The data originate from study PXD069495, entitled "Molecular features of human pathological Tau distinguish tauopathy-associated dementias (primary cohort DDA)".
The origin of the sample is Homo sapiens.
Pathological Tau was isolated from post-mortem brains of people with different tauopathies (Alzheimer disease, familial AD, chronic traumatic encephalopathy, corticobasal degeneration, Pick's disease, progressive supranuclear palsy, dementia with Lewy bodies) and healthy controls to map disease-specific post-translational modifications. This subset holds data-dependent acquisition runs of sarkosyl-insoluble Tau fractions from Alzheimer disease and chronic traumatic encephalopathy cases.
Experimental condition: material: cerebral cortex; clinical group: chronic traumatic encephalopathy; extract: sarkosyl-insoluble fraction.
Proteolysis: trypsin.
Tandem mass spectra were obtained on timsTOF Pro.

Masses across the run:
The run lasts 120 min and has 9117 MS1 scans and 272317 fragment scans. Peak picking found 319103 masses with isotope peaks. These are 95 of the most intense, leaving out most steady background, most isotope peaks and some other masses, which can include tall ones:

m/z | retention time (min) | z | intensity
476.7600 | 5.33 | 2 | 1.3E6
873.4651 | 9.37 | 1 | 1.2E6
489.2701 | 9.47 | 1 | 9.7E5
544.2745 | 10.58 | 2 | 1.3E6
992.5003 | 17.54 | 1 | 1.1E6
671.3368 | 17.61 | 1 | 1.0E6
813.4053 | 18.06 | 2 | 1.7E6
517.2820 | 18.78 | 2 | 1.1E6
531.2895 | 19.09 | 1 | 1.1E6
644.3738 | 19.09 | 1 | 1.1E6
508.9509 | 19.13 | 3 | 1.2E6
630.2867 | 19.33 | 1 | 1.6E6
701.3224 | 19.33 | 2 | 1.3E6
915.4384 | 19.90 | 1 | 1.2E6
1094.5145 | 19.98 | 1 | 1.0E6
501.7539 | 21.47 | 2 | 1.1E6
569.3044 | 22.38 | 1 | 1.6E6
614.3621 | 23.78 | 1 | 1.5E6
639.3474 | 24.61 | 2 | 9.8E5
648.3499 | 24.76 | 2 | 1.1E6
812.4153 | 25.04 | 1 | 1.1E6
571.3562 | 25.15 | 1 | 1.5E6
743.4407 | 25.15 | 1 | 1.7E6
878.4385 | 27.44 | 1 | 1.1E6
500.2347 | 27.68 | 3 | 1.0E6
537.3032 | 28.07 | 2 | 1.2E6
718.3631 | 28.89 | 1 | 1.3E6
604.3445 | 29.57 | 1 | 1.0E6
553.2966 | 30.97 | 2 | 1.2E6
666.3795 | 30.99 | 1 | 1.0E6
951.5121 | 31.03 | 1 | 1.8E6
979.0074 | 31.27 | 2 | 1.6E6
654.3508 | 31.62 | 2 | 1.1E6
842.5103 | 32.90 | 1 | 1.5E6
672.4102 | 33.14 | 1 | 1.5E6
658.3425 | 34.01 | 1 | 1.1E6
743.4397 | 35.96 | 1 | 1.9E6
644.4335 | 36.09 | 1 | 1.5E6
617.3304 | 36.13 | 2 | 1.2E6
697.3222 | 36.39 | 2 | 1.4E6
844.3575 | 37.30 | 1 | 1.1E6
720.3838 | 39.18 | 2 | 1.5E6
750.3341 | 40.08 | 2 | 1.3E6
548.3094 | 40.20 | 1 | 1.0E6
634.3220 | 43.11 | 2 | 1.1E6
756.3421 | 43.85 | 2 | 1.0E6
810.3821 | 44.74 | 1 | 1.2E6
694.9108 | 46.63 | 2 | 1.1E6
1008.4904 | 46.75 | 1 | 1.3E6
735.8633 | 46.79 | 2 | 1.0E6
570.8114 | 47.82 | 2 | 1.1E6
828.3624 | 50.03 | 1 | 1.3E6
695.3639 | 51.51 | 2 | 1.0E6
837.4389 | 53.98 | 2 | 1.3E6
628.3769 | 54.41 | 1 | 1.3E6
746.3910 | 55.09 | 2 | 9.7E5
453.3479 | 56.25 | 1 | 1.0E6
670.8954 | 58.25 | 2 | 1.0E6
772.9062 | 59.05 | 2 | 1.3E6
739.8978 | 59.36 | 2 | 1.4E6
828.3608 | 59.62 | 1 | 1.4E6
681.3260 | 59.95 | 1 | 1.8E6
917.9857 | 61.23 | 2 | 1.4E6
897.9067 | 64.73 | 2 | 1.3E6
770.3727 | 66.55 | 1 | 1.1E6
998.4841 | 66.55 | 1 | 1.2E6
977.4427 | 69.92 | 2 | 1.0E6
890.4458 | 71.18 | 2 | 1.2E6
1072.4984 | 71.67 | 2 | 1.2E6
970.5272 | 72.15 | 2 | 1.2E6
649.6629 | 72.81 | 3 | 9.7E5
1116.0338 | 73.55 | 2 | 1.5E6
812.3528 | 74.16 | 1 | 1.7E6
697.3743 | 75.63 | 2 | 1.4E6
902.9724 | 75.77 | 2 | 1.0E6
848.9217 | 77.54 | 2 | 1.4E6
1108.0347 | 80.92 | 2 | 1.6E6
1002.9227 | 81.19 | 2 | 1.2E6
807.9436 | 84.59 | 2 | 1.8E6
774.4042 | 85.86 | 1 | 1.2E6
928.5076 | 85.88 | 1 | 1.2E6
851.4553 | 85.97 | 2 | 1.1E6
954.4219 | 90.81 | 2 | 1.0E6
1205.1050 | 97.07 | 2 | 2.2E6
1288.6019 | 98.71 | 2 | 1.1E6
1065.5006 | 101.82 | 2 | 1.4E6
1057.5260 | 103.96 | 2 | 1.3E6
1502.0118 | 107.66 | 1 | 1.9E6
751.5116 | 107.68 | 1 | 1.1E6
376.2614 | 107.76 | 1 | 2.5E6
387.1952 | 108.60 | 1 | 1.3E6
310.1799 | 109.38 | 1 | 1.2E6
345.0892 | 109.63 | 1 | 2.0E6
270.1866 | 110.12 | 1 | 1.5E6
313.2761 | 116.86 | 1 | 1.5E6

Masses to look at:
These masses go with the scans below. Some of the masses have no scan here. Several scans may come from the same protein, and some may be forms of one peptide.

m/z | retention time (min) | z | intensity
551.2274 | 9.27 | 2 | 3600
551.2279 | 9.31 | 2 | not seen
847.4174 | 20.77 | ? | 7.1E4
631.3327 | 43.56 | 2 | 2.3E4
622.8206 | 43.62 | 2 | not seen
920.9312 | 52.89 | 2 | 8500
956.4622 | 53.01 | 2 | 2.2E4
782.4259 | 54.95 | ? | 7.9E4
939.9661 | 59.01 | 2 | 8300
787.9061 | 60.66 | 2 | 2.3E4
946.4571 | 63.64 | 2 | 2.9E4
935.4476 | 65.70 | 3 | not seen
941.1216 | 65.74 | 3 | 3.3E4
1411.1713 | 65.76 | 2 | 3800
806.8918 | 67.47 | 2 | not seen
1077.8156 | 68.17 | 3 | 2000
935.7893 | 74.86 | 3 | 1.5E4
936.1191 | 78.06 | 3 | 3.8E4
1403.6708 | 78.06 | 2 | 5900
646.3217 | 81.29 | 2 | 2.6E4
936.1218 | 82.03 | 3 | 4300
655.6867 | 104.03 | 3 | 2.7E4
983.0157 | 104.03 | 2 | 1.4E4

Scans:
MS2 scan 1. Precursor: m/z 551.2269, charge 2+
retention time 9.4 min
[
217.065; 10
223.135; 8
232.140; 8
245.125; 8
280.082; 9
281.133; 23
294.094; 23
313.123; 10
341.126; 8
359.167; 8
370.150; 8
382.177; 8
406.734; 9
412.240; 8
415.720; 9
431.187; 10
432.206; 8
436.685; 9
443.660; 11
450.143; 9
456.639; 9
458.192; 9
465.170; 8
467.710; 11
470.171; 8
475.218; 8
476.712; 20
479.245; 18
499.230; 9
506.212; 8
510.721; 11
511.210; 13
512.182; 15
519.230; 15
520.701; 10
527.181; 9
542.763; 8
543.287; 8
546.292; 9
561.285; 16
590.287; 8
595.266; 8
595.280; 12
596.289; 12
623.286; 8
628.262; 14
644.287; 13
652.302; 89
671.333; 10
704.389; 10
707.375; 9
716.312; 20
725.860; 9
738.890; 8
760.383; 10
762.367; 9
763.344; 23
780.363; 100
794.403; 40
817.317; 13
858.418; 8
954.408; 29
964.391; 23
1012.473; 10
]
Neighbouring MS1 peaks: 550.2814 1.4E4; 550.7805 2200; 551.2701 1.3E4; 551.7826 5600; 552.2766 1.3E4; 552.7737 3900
Annotated peaks: [(595.28, "y5"), (652.30, "y6"), (780.36, "y7"), (954.41, "y8"), (450.14, "b3"), (763.34, "y7-NH3"), (382.18, "y7-NH3^2"), (294.09, "a2")]
Peptide call: M[+15.9949]C[+71.0371]QGGDFTR
Confidence in the match: 99%
Next best: none

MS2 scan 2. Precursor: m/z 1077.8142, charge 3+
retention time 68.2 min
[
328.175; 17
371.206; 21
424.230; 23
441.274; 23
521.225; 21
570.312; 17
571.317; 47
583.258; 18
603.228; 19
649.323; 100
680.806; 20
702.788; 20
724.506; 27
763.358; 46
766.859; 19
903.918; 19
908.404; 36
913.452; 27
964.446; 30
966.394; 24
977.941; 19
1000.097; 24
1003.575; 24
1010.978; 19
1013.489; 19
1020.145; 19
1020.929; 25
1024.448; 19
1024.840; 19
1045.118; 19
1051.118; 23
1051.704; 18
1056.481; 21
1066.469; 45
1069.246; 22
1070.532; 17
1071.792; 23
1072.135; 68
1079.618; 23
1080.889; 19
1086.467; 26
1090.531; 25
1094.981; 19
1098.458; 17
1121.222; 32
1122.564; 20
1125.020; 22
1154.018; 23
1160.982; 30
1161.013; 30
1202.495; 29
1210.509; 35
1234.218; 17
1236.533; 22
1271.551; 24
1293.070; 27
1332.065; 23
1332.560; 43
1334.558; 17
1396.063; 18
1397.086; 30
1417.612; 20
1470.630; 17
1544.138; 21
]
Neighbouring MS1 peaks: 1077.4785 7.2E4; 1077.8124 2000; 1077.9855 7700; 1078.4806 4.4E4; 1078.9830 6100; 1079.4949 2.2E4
Annotated peaks: [(649.32, "y5"), (763.36, "y6"), (680.81, "y10^2"), (1417.61, "y11"), (1210.51, "y19^2"), (1396.06, "y22^2"), (441.27, "b4"), (570.31, "b5"), (913.45, "b8"), (1066.47, "b18^2"), (908.40, "y7-H2O"), (1332.07, "b22-NH3^2"), (1056.48, "precursor-CH4SO^3"), (1071.79, "precursor-H2O^3"), (1072.14, "precursor-NH3^3"), (1332.56, "b22-NH3^2 13C")]
Peptide call: VDILENQTMDNHM[+31.9898]QLGM[+15.9949]IC[+71.0371]YNPEFEK
Confidence in the match: 25%
Next best: VDILENQTM[+31.9898]DNHMQLGM[+15.9949]IC[+71.0371]YNPEFEK (15%)

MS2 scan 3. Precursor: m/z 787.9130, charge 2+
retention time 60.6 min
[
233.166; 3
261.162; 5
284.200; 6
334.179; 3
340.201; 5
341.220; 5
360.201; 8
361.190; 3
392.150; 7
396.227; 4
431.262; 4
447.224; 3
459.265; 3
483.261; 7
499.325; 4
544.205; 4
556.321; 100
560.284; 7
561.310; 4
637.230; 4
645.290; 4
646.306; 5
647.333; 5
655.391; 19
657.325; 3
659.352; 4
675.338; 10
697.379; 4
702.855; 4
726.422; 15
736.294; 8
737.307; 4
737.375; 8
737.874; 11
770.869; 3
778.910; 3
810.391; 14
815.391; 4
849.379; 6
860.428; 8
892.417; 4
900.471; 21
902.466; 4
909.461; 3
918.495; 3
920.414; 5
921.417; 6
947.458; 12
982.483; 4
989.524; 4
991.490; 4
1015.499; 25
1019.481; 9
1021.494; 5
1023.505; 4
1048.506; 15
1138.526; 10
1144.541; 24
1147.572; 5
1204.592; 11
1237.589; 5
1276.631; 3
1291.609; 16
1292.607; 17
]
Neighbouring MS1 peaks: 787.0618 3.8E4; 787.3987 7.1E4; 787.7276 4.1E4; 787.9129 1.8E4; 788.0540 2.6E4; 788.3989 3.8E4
Annotated peaks: [(360.20, "y3"), (459.27, "y4"), (556.32, "y5"), (655.39, "y6"), (726.42, "y7"), (900.47, "y8"), (1015.50, "y9"), (1144.54, "y10"), (1291.61, "y11"), (646.31, "y11^2"), (702.86, "y12^2"), (284.20, "b3"), (431.26, "b4"), (675.34, "b6"), (849.38, "b7"), (920.41, "b8"), (1019.48, "b9"), (657.33, "b6-H2O"), (892.42, "a8"), (991.49, "a9"), (778.91, "precursor-H2O^2"), (233.17, "internal IF-CO"), (261.16, "internal IF"), (921.42, "b8 13C"), (1292.61, "y11 13C")]
Peptide call: AVIFEDC[+71.0371]AVPVANR
Confidence in the match: 99%
Next best: none

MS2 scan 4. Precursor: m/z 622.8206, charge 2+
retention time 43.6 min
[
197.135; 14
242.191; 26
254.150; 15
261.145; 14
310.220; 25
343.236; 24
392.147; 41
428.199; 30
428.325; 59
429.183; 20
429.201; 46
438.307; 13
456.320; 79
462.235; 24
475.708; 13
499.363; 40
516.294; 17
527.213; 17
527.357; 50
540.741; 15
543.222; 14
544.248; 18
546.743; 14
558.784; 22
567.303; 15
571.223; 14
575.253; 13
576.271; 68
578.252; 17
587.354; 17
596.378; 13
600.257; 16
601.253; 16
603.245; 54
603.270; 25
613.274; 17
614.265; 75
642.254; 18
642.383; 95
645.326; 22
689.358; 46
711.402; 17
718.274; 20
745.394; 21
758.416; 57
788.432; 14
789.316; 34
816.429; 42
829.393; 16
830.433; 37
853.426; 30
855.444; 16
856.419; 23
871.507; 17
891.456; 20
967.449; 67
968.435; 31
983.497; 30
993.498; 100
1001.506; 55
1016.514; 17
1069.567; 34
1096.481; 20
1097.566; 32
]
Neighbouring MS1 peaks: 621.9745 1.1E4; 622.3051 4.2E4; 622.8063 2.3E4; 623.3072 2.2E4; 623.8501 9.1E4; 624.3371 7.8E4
Annotated peaks: [(261.15, "y2"), (429.20, "y4"), (603.25, "y5"), (718.27, "y6"), (789.32, "y7"), (242.19, "b2"), (343.24, "b3"), (456.32, "b4"), (527.36, "b5"), (642.38, "b6"), (816.43, "b7"), (1097.57, "b10"), (438.31, "b4-H2O"), (855.44, "b8-H2O"), (856.42, "b8-NH3"), (967.45, "b9-NH3"), (428.33, "a4"), (499.36, "a5"), (788.43, "a7")]
Peptide call: KITIADC[+71.0371]GQ[-17.0265]LE
Confidence in the match: 55%
Next best: none

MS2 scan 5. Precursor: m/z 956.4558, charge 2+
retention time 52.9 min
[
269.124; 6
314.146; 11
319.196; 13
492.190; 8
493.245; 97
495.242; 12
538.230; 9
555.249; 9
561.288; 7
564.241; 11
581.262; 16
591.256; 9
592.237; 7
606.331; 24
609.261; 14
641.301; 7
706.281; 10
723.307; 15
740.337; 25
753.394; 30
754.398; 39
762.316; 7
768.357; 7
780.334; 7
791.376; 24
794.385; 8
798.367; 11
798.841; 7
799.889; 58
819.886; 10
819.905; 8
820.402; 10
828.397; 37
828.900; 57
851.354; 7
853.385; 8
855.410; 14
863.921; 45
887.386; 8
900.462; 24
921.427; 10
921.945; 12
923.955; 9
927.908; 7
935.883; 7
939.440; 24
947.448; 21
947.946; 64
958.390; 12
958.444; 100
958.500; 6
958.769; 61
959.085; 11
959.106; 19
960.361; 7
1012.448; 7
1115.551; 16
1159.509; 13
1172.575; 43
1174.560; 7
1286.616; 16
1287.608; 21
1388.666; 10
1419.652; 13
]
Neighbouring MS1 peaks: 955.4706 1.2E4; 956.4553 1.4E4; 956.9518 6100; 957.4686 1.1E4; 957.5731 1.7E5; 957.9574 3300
Annotated peaks: [(319.20, "y3"), (493.25, "y4"), (606.33, "y5"), (753.39, "y6"), (900.46, "y7"), (1115.55, "y9"), (1172.58, "y10"), (1286.62, "y11"), (799.89, "y14^2"), (828.40, "y15^2"), (863.92, "y16^2"), (314.15, "b4"), (740.34, "b8"), (1012.45, "b11"), (1159.51, "b12"), (1419.65, "b14"), (791.38, "y14-NH3^2"), (819.89, "y15-NH3^2"), (855.41, "y16-NH3^2"), (609.26, "b7-NH3"), (723.31, "b8-NH3"), (780.33, "b9-NH3"), (947.45, "precursor-H2O^2"), (947.95, "precursor-NH3^2"), (269.12, "internal GPN"), (828.90, "y15^2 13C")]
Peptide call: ANAGPNTNGSQFFIC[+71.0371]TAK
Confidence in the match: 99%
Next best: none

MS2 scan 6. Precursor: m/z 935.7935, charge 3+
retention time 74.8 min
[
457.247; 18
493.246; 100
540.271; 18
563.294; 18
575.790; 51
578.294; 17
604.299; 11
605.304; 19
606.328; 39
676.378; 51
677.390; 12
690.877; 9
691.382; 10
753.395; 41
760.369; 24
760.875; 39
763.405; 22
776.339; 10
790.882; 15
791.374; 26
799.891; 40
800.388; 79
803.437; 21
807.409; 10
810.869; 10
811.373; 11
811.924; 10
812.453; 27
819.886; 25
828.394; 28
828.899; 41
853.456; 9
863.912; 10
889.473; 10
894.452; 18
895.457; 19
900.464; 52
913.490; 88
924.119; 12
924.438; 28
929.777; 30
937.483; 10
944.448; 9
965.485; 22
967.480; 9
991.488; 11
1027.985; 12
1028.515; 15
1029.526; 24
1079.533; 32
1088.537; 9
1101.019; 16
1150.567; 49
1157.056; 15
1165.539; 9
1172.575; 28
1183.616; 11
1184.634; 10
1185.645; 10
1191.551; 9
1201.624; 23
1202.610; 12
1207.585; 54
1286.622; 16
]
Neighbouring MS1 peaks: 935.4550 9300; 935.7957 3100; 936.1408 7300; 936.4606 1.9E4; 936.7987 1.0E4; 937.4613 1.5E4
Relative to scan 5, the neutral mass is about 893.46 Da heavier. The peaks in common include scan 5's y5, y6, y7, y10, y11, y14^2, y15^2 and y16^2. Moved by the same mass: that scan's b4 to 1207.59 (b13 here).
Annotated peaks: [(493.25, "y4"), (606.33, "y5"), (753.40, "y6"), (900.46, "y7"), (1028.52, "y8"), (1172.58, "y10"), (1286.62, "y11"), (799.89, "y14^2"), (828.39, "y15^2"), (863.91, "y16^2"), (563.29, "b6"), (676.38, "b7"), (763.41, "b8"), (894.45, "b9"), (965.49, "b10"), (1079.53, "b11"), (540.27, "b11^2"), (1150.57, "b12"), (575.79, "b12^2"), (1207.59, "b13"), (604.30, "b13^2"), (760.37, "b16^2"), (1157.06, "b23^2"), (790.88, "y14-H2O^2"), (791.37, "y14-NH3^2"), (819.89, "y15-NH3^2"), (944.45, "b20-H2O^2"), (929.78, "precursor-H2O^3"), (760.88, "b16^2 13C"), (828.90, "y15^2 13C"), (895.46, "b9 13C")]
Peptide call: HTGPGILSMANAGPNTNGSQFFIC[+71.0371]TAK
Confidence in the match: 99%
Next best: none

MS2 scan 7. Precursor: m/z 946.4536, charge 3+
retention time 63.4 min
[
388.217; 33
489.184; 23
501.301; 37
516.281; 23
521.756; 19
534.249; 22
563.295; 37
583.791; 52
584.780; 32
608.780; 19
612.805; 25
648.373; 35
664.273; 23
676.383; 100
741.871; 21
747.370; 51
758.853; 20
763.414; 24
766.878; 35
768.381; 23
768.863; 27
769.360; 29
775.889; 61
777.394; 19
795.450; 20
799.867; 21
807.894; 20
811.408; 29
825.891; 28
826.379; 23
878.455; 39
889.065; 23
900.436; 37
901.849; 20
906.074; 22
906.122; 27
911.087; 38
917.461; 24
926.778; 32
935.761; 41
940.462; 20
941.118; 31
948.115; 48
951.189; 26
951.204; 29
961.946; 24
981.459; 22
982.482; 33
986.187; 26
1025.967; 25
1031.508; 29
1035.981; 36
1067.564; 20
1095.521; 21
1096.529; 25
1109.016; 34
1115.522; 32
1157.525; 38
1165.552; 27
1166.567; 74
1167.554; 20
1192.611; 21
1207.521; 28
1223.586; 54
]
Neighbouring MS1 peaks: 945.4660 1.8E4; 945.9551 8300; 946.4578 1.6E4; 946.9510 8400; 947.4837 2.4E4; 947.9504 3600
Annotated peaks: -
Peptide call: no peptide assigned

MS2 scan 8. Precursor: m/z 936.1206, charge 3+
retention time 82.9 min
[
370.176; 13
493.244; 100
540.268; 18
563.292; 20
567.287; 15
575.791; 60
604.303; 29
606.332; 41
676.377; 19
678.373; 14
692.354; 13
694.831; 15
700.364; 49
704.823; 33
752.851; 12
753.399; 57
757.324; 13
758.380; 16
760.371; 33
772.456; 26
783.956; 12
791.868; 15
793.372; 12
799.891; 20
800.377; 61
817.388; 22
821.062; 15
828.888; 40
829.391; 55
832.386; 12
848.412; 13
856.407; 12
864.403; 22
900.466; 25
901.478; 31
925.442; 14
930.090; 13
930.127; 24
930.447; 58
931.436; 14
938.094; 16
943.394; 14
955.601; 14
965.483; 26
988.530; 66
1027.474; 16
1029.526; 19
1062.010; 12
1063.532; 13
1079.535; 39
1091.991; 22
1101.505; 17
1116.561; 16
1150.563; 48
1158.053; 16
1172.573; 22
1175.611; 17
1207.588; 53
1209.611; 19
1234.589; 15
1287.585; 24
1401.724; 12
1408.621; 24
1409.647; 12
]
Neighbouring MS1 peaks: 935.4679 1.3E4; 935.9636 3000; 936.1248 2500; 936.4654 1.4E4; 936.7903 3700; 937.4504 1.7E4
Compared with scan 6, the neutral mass is about 0.98 Da heavier. Recurring here: that scan's b13, b13^2, b16^2, y4, y5, y6, y7 and y10. Shifted by that mass, divided by the ion's charge: scan 6's y11 to 1287.59, y14^2 to 800.38, y15^2 to 828.89, y16^2 to 864.40.
Annotated peaks: [(493.24, "y4"), (606.33, "y5"), (753.40, "y6"), (900.47, "y7"), (1172.57, "y10"), (1287.59, "y11"), (694.83, "y12^2"), (800.38, "y14^2"), (828.89, "y15^2"), (864.40, "y16^2"), (563.29, "b6"), (676.38, "b7"), (965.48, "b10"), (1079.54, "b11"), (540.27, "b11^2"), (1150.56, "b12"), (575.79, "b12^2"), (1207.59, "b13"), (604.30, "b13^2"), (760.37, "b16^2"), (1027.47, "b21^2"), (791.87, "y14-NH3^2"), (1091.99, "b22-H2O^2"), (930.13, "precursor-H2O^3"), (930.45, "precursor-NH3^3"), (829.39, "y15^2 13C")]
Peptide call: HTGPGILSMANAGPNTN[+0.9840]GSQFFIC[+71.0371]TAK
Confidence in the match: 98%
Next best: none

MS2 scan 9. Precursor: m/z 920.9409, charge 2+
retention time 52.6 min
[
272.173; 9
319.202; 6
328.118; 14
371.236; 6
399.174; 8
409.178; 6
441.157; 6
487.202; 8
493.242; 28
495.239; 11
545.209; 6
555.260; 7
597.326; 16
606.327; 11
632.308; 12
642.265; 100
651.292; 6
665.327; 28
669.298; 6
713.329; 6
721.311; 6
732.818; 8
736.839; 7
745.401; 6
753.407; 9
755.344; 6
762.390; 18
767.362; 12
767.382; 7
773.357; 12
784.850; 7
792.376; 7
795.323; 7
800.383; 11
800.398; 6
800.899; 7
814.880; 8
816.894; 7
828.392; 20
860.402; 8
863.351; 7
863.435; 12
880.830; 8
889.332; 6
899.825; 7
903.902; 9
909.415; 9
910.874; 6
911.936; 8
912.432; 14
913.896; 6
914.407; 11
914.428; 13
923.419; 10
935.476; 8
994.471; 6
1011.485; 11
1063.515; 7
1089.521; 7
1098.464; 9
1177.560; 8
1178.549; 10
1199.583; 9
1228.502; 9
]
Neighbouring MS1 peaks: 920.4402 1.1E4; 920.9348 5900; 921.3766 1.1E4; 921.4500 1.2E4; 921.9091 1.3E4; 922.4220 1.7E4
Compared with scan 5, the neutral mass is about 71.03 Da lighter. Recurring here: scan 5's y3, y4, y5, y6 and y15^2. Moved by the same mass: scan 5's b8 to 669.30 (b7 here).
Annotated peaks: [(319.20, "y3"), (493.24, "y4"), (606.33, "y5"), (753.41, "y6"), (828.39, "y15^2"), (555.26, "b6"), (669.30, "b7"), (1011.49, "y8-NH3"), (651.29, "b7-H2O"), (795.32, "b9-H2O"), (911.94, "precursor-H2O^2"), (912.43, "precursor-NH3^2")]
Peptide call: NAGPNTNGSQFFIC[+71.0371]TAK
Confidence in the match: 90%
Next best: none

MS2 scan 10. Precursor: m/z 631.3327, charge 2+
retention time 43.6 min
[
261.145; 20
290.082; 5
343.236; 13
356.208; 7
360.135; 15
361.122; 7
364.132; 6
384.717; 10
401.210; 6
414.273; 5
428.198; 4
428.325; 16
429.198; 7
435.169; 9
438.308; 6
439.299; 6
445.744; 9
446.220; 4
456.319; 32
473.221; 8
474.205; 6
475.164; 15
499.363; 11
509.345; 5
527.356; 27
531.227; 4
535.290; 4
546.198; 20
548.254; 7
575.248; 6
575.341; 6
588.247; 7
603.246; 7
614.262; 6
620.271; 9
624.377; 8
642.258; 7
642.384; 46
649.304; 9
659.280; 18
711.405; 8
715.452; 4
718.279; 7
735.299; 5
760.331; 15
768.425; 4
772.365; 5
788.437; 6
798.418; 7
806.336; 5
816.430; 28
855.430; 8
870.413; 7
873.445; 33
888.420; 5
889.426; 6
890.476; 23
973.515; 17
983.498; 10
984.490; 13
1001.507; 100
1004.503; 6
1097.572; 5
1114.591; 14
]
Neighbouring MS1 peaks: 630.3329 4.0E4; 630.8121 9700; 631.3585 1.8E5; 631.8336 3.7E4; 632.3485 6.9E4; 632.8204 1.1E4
Annotated peaks: [(261.15, "y2"), (446.22, "y4"), (620.27, "y5"), (735.30, "y6"), (806.34, "y7"), (343.24, "b3"), (456.32, "b4"), (527.36, "b5"), (642.38, "b6"), (816.43, "b7"), (873.45, "b8"), (1001.51, "b9"), (1114.59, "b10"), (429.20, "y4-NH3"), (603.25, "y5-NH3"), (718.28, "y6-NH3"), (438.31, "b4-H2O"), (509.35, "b5-H2O"), (624.38, "b6-H2O"), (798.42, "b7-H2O"), (983.50, "b9-H2O"), (984.49, "b9-NH3"), (1097.57, "b10-NH3"), (428.33, "a4"), (499.36, "a5"), (788.44, "a7"), (973.52, "a9"), (290.08, "internal DC[+71.0371]"), (360.14, "internal C[+71.0371]GQ"), (473.22, "internal C[+71.0371]GQL"), (474.21, "internal IADC[+71.0371]"), (475.16, "internal DC[+71.0371]GQ")]
Peptide call: KITIADC[+71.0371]GQLE
Confidence in the match: 99%
Next best: none

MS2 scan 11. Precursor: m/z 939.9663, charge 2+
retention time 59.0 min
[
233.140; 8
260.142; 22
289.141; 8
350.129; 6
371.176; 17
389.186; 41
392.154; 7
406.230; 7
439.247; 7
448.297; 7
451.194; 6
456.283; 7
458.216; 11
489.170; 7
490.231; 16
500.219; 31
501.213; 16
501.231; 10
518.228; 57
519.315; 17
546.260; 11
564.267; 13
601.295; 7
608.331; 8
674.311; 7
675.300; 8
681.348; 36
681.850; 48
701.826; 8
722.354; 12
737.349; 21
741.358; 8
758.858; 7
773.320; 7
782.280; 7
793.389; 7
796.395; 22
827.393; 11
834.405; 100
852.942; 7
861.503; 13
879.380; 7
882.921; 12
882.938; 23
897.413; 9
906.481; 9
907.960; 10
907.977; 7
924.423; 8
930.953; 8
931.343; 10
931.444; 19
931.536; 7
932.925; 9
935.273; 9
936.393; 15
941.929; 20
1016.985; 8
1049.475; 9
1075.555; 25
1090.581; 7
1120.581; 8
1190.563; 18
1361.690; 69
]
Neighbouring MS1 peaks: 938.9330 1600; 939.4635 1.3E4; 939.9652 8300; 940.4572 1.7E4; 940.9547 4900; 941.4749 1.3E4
Annotated peaks: [(406.23, "y4"), (519.32, "y5"), (861.50, "y9"), (1120.58, "y12"), (1361.69, "y15"), (681.35, "y15^2"), (796.40, "y17^2"), (852.94, "y18^2"), (389.19, "b3"), (518.23, "b4"), (737.35, "y16-NH3^2"), (371.18, "b3-H2O"), (500.22, "b4-H2O"), (260.14, "a2"), (490.23, "a4"), (930.95, "precursor-H2O^2"), (931.44, "precursor-NH3^2"), (681.85, "y15^2 13C")]
Peptide call: C[+71.0371]LTEPGSGSDAASLLTSAK
Confidence in the match: 90%
Next best: none

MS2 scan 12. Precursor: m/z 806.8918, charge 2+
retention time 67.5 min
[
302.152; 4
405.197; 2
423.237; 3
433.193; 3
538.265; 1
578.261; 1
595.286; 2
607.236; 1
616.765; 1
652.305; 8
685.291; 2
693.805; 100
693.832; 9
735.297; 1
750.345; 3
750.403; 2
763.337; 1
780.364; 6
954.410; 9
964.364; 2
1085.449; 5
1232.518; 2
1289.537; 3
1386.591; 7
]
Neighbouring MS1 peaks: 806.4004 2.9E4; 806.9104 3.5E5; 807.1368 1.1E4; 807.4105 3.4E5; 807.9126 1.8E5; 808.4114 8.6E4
Relative to scan 1, this peptide measures about 511.33 Da heavier. Shared peaks include scan 1's y5, y6, y7 and y8.
Annotated peaks: [(423.24, "y3"), (538.27, "y4"), (595.29, "y5"), (652.31, "y6"), (780.36, "y7"), (954.41, "y8"), (1085.45, "y9"), (1232.52, "y10"), (616.77, "y10^2"), (1289.54, "y11"), (1386.59, "y12"), (693.81, "y12^2"), (750.35, "y13^2"), (578.26, "y5-NH3"), (763.34, "y7-NH3"), (685.29, "y12-NH3^2"), (302.15, "internal PGF"), (433.19, "internal PGFM"), (607.24, "internal PGFMC[+71.0371]"), (735.30, "internal PGFMC[+71.0371]Q")]
Peptide call: IIPGFMC[+71.0371]QGGDFTR
Confidence in the match: 99%
Next best: none

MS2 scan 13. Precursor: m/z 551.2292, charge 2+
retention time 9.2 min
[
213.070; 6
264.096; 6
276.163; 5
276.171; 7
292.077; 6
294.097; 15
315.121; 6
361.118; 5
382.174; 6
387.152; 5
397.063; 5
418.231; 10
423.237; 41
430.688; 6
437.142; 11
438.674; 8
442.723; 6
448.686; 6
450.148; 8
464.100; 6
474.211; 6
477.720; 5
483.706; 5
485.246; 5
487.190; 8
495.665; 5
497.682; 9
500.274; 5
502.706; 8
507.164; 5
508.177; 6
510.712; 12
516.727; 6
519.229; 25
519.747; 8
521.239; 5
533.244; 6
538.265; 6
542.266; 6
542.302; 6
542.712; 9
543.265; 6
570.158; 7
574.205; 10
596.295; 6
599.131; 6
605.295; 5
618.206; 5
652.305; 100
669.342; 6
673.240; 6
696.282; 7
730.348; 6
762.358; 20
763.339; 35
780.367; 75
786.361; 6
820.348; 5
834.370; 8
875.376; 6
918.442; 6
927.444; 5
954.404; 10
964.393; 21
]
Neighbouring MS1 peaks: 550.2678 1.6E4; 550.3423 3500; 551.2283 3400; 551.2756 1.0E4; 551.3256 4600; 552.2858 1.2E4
The same precursor as scan 1 and at about the same time. Shared peaks include scan 1's b3, y6, y7 and y8.
Annotated peaks: [(276.16, "y2"), (423.24, "y3"), (538.27, "y4"), (652.31, "y6"), (780.37, "y7"), (954.40, "y8"), (450.15, "b3"), (507.16, "b4"), (521.24, "y4-NH3"), (762.36, "y7-H2O"), (763.34, "y7-NH3"), (382.17, "y7-NH3^2"), (294.10, "a2"), (519.23, "precursor-CH4SO^2"), (542.71, "precursor-NH3^2")]
Peptide call: M[+15.9949]C[+71.0371]QGGDFTR
Confidence in the match: 99%
Next best: none

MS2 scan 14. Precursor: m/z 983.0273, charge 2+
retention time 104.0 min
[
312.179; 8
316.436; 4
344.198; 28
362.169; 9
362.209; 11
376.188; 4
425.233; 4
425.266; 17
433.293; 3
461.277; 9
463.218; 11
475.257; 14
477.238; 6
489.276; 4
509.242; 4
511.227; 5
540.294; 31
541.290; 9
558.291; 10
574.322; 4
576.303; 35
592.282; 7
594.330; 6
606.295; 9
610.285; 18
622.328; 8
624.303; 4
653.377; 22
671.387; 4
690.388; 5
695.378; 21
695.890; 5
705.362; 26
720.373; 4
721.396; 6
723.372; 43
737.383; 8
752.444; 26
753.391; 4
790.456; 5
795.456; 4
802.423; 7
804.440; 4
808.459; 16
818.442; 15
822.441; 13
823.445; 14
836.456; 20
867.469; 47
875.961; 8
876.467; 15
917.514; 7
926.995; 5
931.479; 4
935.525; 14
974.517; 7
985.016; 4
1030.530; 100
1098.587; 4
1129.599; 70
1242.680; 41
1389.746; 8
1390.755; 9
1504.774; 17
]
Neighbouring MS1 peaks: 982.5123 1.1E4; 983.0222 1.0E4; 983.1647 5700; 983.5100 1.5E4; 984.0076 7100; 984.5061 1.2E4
Annotated peaks: [(312.18, "y2"), (425.27, "y3"), (540.29, "y4"), (653.38, "y5"), (752.44, "y6"), (867.47, "y7"), (1030.53, "y8"), (1129.60, "y9"), (1242.68, "y10"), (1389.75, "y11"), (695.38, "y11^2"), (1504.77, "y12"), (802.42, "y13^2"), (875.96, "y14^2"), (362.21, "b3"), (461.28, "b4"), (576.30, "b5"), (723.37, "b6"), (836.46, "b7"), (935.53, "b8"), (1098.59, "b9"), (344.20, "b3-H2O"), (558.29, "b5-H2O"), (705.36, "b6-H2O"), (818.44, "b7-H2O"), (917.51, "b8-H2O"), (808.46, "a7"), (974.52, "precursor-NH3^2"), (362.17, "internal FVD"), (376.19, "internal DFL"), (463.22, "internal TFVD"), (475.26, "internal VDFL"), (477.24, "internal VYDV"), (509.24, "internal FVDF"), (876.47, "y14^2 13C"), (1390.76, "y11 13C")]
Peptide call: ITFVDFLVYDVLDLHR
Confidence in the match: 99%
Next best: none

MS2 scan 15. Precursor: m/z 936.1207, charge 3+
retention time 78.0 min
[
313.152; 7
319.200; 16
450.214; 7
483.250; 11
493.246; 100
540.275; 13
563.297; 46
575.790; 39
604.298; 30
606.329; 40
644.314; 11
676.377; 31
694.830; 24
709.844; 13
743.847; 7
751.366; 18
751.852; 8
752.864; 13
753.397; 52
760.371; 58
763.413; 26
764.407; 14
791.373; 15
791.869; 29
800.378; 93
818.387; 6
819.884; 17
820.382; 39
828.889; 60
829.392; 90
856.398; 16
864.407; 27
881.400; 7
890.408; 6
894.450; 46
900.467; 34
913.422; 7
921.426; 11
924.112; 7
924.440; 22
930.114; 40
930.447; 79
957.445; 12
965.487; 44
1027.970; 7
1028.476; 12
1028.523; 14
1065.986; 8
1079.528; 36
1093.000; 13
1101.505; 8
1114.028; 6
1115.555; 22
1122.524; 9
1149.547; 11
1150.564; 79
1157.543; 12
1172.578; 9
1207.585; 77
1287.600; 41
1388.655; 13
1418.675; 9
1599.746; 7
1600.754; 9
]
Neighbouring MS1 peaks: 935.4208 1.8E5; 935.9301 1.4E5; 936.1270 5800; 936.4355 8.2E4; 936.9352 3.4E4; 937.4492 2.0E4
The same precursor as scan 8, but 5 min earlier. Recurring here: scan 8's y6, y7, y10, y11, y12^2, y14^2, y15^2 and y16^2.
Annotated peaks: [(319.20, "y3"), (493.25, "y4"), (606.33, "y5"), (753.40, "y6"), (900.47, "y7"), (1028.52, "y8"), (1115.56, "y9"), (1172.58, "y10"), (1287.60, "y11"), (644.31, "y11^2"), (1388.66, "y12"), (694.83, "y12^2"), (751.85, "y13^2"), (1599.75, "y14"), (800.38, "y14^2"), (828.89, "y15^2"), (864.41, "y16^2"), (921.43, "y17^2"), (1065.99, "y20^2"), (1122.52, "y21^2"), (450.21, "b5"), (563.30, "b6"), (676.38, "b7"), (763.41, "b8"), (894.45, "b9"), (965.49, "b10"), (483.25, "b10^2"), (1079.53, "b11"), (540.28, "b11^2"), (1150.56, "b12"), (575.79, "b12^2"), (1207.59, "b13"), (604.30, "b13^2"), (1418.68, "b15"), (709.84, "b15^2"), (760.37, "b16^2"), (1157.54, "b23^2"), (791.37, "y14-H2O^2"), (791.87, "y14-NH3^2"), (819.88, "y15-H2O^2"), (820.38, "y15-NH3^2"), (1114.03, "y21-NH3^2"), (751.37, "b16-H2O^2"), (881.40, "b19-NH3^2"), (930.11, "precursor-H2O^3"), (930.45, "precursor-NH3^3"), (313.15, "internal PNT"), (829.39, "y15^2 13C"), (1600.75, "y14 13C")]
Peptide call: HTGPGILSMANAGPNTN[+0.9840]GSQFFIC[+71.0371]TAK
Confidence in the match: 98%
Next best: none

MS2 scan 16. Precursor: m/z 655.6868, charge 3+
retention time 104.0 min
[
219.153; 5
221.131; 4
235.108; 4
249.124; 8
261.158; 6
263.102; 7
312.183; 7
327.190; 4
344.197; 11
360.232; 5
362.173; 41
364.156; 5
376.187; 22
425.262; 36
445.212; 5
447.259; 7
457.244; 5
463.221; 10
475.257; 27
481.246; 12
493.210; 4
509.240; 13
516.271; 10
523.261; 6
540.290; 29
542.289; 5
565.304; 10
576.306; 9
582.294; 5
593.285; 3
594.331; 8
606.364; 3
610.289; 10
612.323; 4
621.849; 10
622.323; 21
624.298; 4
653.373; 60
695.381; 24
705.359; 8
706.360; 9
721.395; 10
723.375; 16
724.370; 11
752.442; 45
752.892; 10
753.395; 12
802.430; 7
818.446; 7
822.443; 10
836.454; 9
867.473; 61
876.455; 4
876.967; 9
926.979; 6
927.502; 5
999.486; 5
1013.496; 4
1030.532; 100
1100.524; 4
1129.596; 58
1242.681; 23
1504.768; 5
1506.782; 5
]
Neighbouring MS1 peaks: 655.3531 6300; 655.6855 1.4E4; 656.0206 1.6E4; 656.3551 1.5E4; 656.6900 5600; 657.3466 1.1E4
Same neutral mass as scan 14, in a different charge state and at about the same time. Recurring here: that scan's y6, y7, y8, y9, y10, y11^2, y12 and y13^2.
Annotated peaks: [(312.18, "y2"), (425.26, "y3"), (540.29, "y4"), (653.37, "y5"), (327.19, "y5^2"), (752.44, "y6"), (867.47, "y7"), (1030.53, "y8"), (1129.60, "y9"), (565.30, "y9^2"), (1242.68, "y10"), (621.85, "y10^2"), (695.38, "y11^2"), (1504.77, "y12"), (752.89, "y12^2"), (802.43, "y13^2"), (576.31, "b5"), (723.38, "b6"), (836.45, "b7"), (523.26, "y4-NH3"), (1013.50, "y8-NH3"), (344.20, "b3-H2O"), (705.36, "b6-H2O"), (818.45, "b7-H2O"), (221.13, "internal TF-CO"), (235.11, "internal DF-CO"), (249.12, "internal TF"), (261.16, "internal FL"), (263.10, "internal DF"), (362.17, "internal FVD"), (376.19, "internal DFL"), (463.22, "internal TFVD"), (475.26, "internal VDFL"), (509.24, "internal FVDF"), (753.40, "y12^2 13C")]
Peptide call: ITFVDFLVYDVLDLHR
Confidence in the match: 99%
Next best: none

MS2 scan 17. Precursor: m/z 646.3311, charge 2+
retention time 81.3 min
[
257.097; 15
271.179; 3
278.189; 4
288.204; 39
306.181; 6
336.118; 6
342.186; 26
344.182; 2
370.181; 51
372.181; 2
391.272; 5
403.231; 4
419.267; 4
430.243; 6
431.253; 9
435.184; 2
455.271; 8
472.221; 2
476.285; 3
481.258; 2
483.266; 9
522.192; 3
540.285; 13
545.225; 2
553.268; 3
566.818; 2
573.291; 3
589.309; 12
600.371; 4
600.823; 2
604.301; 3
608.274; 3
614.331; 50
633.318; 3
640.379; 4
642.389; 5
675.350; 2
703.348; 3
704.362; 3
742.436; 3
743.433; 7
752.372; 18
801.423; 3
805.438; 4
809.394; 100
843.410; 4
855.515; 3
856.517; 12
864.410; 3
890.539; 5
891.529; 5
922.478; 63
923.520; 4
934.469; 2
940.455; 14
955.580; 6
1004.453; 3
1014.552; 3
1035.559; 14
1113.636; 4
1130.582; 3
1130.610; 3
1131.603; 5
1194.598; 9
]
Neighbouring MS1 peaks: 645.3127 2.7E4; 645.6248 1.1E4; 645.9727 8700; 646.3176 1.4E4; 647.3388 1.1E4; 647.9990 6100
Annotated peaks: [(288.20, "y2"), (403.23, "y3"), (589.31, "y4"), (752.37, "y5"), (809.39, "y6"), (922.48, "y7"), (1035.56, "y8"), (257.10, "b2"), (370.18, "b3"), (483.27, "b4"), (540.29, "b5"), (703.35, "b6"), (1004.45, "b8"), (271.18, "y2-NH3"), (342.19, "a3"), (455.27, "a4"), (675.35, "a6")]
Peptide call: [+27.9949]-PMILGYWDIR
Confidence in the match: 65%
Next best: none

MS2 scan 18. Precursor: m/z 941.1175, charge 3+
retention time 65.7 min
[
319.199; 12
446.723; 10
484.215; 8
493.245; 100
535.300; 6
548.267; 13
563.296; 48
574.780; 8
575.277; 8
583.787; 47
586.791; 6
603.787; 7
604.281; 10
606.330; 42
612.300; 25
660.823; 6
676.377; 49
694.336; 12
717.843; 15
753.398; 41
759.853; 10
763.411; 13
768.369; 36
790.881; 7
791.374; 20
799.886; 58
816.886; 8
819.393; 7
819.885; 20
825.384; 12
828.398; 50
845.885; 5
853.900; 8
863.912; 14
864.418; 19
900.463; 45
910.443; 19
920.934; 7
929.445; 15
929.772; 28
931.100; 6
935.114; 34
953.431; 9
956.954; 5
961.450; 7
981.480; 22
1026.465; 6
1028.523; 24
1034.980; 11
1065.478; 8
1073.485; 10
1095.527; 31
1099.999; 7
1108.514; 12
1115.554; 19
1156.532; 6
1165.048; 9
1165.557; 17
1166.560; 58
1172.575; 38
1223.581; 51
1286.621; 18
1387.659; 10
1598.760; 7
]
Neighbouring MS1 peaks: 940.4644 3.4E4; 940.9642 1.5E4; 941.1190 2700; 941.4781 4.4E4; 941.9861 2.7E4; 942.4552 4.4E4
Against scan 6, this peptide measures about 15.97 Da heavier. Recurring here: that scan's y6, y7, y8, y10, y11, y14^2, y15^2 and y16^2. Moved by the same mass, divided by the ion's charge: that scan's b9 to 910.44, b11 to 1095.53, b11^2 to 548.27, b12 to 1166.56, b12^2 to 583.79.
Annotated peaks: [(319.20, "y3"), (493.25, "y4"), (606.33, "y5"), (753.40, "y6"), (900.46, "y7"), (1028.52, "y8"), (1115.55, "y9"), (1172.58, "y10"), (586.79, "y10^2"), (1286.62, "y11"), (1387.66, "y12"), (694.34, "y12^2"), (1598.76, "y14"), (799.89, "y14^2"), (828.40, "y15^2"), (863.91, "y16^2"), (920.93, "y17^2"), (1073.49, "y20^2"), (563.30, "b6"), (676.38, "b7"), (763.41, "b8"), (910.44, "b9"), (981.48, "b10"), (1095.53, "b11"), (548.27, "b11^2"), (1166.56, "b12"), (583.79, "b12^2"), (1223.58, "b13"), (612.30, "b13^2"), (660.82, "b14^2"), (717.84, "b15^2"), (768.37, "b16^2"), (825.38, "b17^2"), (853.90, "b18^2"), (961.45, "b20^2"), (1034.98, "b21^2"), (1108.51, "b22^2"), (1165.05, "b23^2"), (790.88, "y14-H2O^2"), (791.37, "y14-NH3^2"), (819.39, "y15-H2O^2"), (819.89, "y15-NH3^2"), (446.72, "b9-H2O^2"), (574.78, "b12-H2O^2"), (575.28, "b12-NH3^2"), (603.79, "b13-NH3^2"), (759.85, "b16-NH3^2"), (816.89, "b17-NH3^2"), (1026.47, "b21-NH3^2"), (1100.00, "b22-NH3^2"), (1156.53, "b23-NH3^2"), (535.30, "a6"), (935.11, "precursor-H2O^3"), (484.22, "internal PNTNG"), (864.42, "y16^2 13C"), (1165.56, "b23^2 13C")]
Peptide call: HTGPGILSM[+15.9949]ANAGPNTNGSQFFIC[+71.0371]TAK
Confidence in the match: 99%
Next best: none

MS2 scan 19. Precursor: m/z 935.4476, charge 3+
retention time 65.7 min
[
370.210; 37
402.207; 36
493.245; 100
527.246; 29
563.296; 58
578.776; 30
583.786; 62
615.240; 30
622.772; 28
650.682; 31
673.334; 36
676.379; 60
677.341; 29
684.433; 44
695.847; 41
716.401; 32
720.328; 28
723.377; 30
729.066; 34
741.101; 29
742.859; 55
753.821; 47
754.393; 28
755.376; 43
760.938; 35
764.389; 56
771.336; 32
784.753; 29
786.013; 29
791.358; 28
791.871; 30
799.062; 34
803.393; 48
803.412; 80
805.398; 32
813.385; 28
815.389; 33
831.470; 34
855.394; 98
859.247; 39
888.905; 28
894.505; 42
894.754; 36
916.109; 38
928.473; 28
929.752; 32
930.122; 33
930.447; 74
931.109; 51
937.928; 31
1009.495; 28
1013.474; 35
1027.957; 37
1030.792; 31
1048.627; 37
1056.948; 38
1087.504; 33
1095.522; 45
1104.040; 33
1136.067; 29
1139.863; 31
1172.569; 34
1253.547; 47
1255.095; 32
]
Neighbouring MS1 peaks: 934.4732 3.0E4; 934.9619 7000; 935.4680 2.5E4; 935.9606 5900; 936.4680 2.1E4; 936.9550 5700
Annotated peaks: [(493.25, "y4"), (1172.57, "y10"), (855.39, "y16^2"), (1255.10, "y24^2"), (563.30, "b6"), (676.38, "b7"), (1095.52, "b11"), (583.79, "b12^2"), (888.91, "b19^2")]
Peptide call: HTGPGILSM[+15.9949]ANAGPNTN[-17.0265]GSQFFIC[+71.0371]TAK
Confidence in the match: 20%
Next best: HTGPGILSM[+15.9949]ANAGPN[-17.0265]TNGSQFFIC[+71.0371]TAK (20%)

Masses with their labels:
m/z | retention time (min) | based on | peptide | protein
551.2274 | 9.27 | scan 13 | M[+15.9949]C[+71.0371]QGGDFTR | PPIA (or a close relative)
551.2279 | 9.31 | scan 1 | M[+15.9949]C[+71.0371]QGGDFTR | PPIA (or a close relative)
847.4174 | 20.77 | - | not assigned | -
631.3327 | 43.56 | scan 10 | KITIADC[+71.0371]GQLE | PPIA
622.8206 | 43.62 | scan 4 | KITIADC[+71.0371]GQ[-17.0265]LE (uncertain) | PPIA, if the peptide is right
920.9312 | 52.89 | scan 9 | NAGPNTNGSQFFIC[+71.0371]TAK | PPIA (or a close relative)
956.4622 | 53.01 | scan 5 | ANAGPNTNGSQFFIC[+71.0371]TAK | PPIA (or a close relative)
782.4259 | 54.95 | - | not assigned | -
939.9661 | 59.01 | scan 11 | C[+71.0371]LTEPGSGSDAASLLTSAK | ACAD8
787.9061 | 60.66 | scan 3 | AVIFEDC[+71.0371]AVPVANR | ACAD8
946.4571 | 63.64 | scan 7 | not assigned | -
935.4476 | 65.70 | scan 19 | HTGPGILSM[+15.9949]ANAGPNTN[-17.0265]GSQFFIC[+71.0371]TAK (only a guess) | PPIA, if the peptide is right
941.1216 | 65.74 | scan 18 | HTGPGILSM[+15.9949]ANAGPNTNGSQFFIC[+71.0371]TAK | PPIA
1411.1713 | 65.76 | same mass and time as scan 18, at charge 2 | HTGPGILSM[+15.9949]ANAGPNTNGSQFFIC[+71.0371]TAK | PPIA
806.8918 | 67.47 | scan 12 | IIPGFMC[+71.0371]QGGDFTR | PPIA (or a close relative)
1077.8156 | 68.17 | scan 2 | VDILENQTMDNHM[+31.9898]QLGM[+15.9949]IC[+71.0371]YNPEFEK (only a guess) | GSTM1, if the peptide is right
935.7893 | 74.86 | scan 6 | HTGPGILSMANAGPNTNGSQFFIC[+71.0371]TAK | PPIA
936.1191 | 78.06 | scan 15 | HTGPGILSMANAGPNTN[+0.9840]GSQFFIC[+71.0371]TAK | PPIA
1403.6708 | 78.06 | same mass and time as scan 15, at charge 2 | HTGPGILSMANAGPNTN[+0.9840]GSQFFIC[+71.0371]TAK | PPIA
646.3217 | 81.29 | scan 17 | [+27.9949]-PMILGYWDIR (uncertain) | GSTM1, if the peptide is right
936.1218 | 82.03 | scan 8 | HTGPGILSMANAGPNTN[+0.9840]GSQFFIC[+71.0371]TAK | PPIA
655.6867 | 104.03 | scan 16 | ITFVDFLVYDVLDLHR | GSTM1
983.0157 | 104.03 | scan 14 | ITFVDFLVYDVLDLHR | GSTM1

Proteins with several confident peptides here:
- Scans 1, 5, 6, 8, 9, 10, 12, 13, 15 and 18: 6 peptides of Peptidyl-prolyl cis-trans isomerase A (PPIA, P62937). These scans cover residues 56-69, 92-118 and 155-165 of its 165 residues. 4 of the peptides could also come from a close relative. Scans 4 and 19 may belong here too.
- Scans 3 and 11: 2 peptides of Isobutyryl-CoA dehydrogenase, mitochondrial (ACAD8, Q9UKU7). These scans cover residues 159-177 and 245-258 of its 415 residues.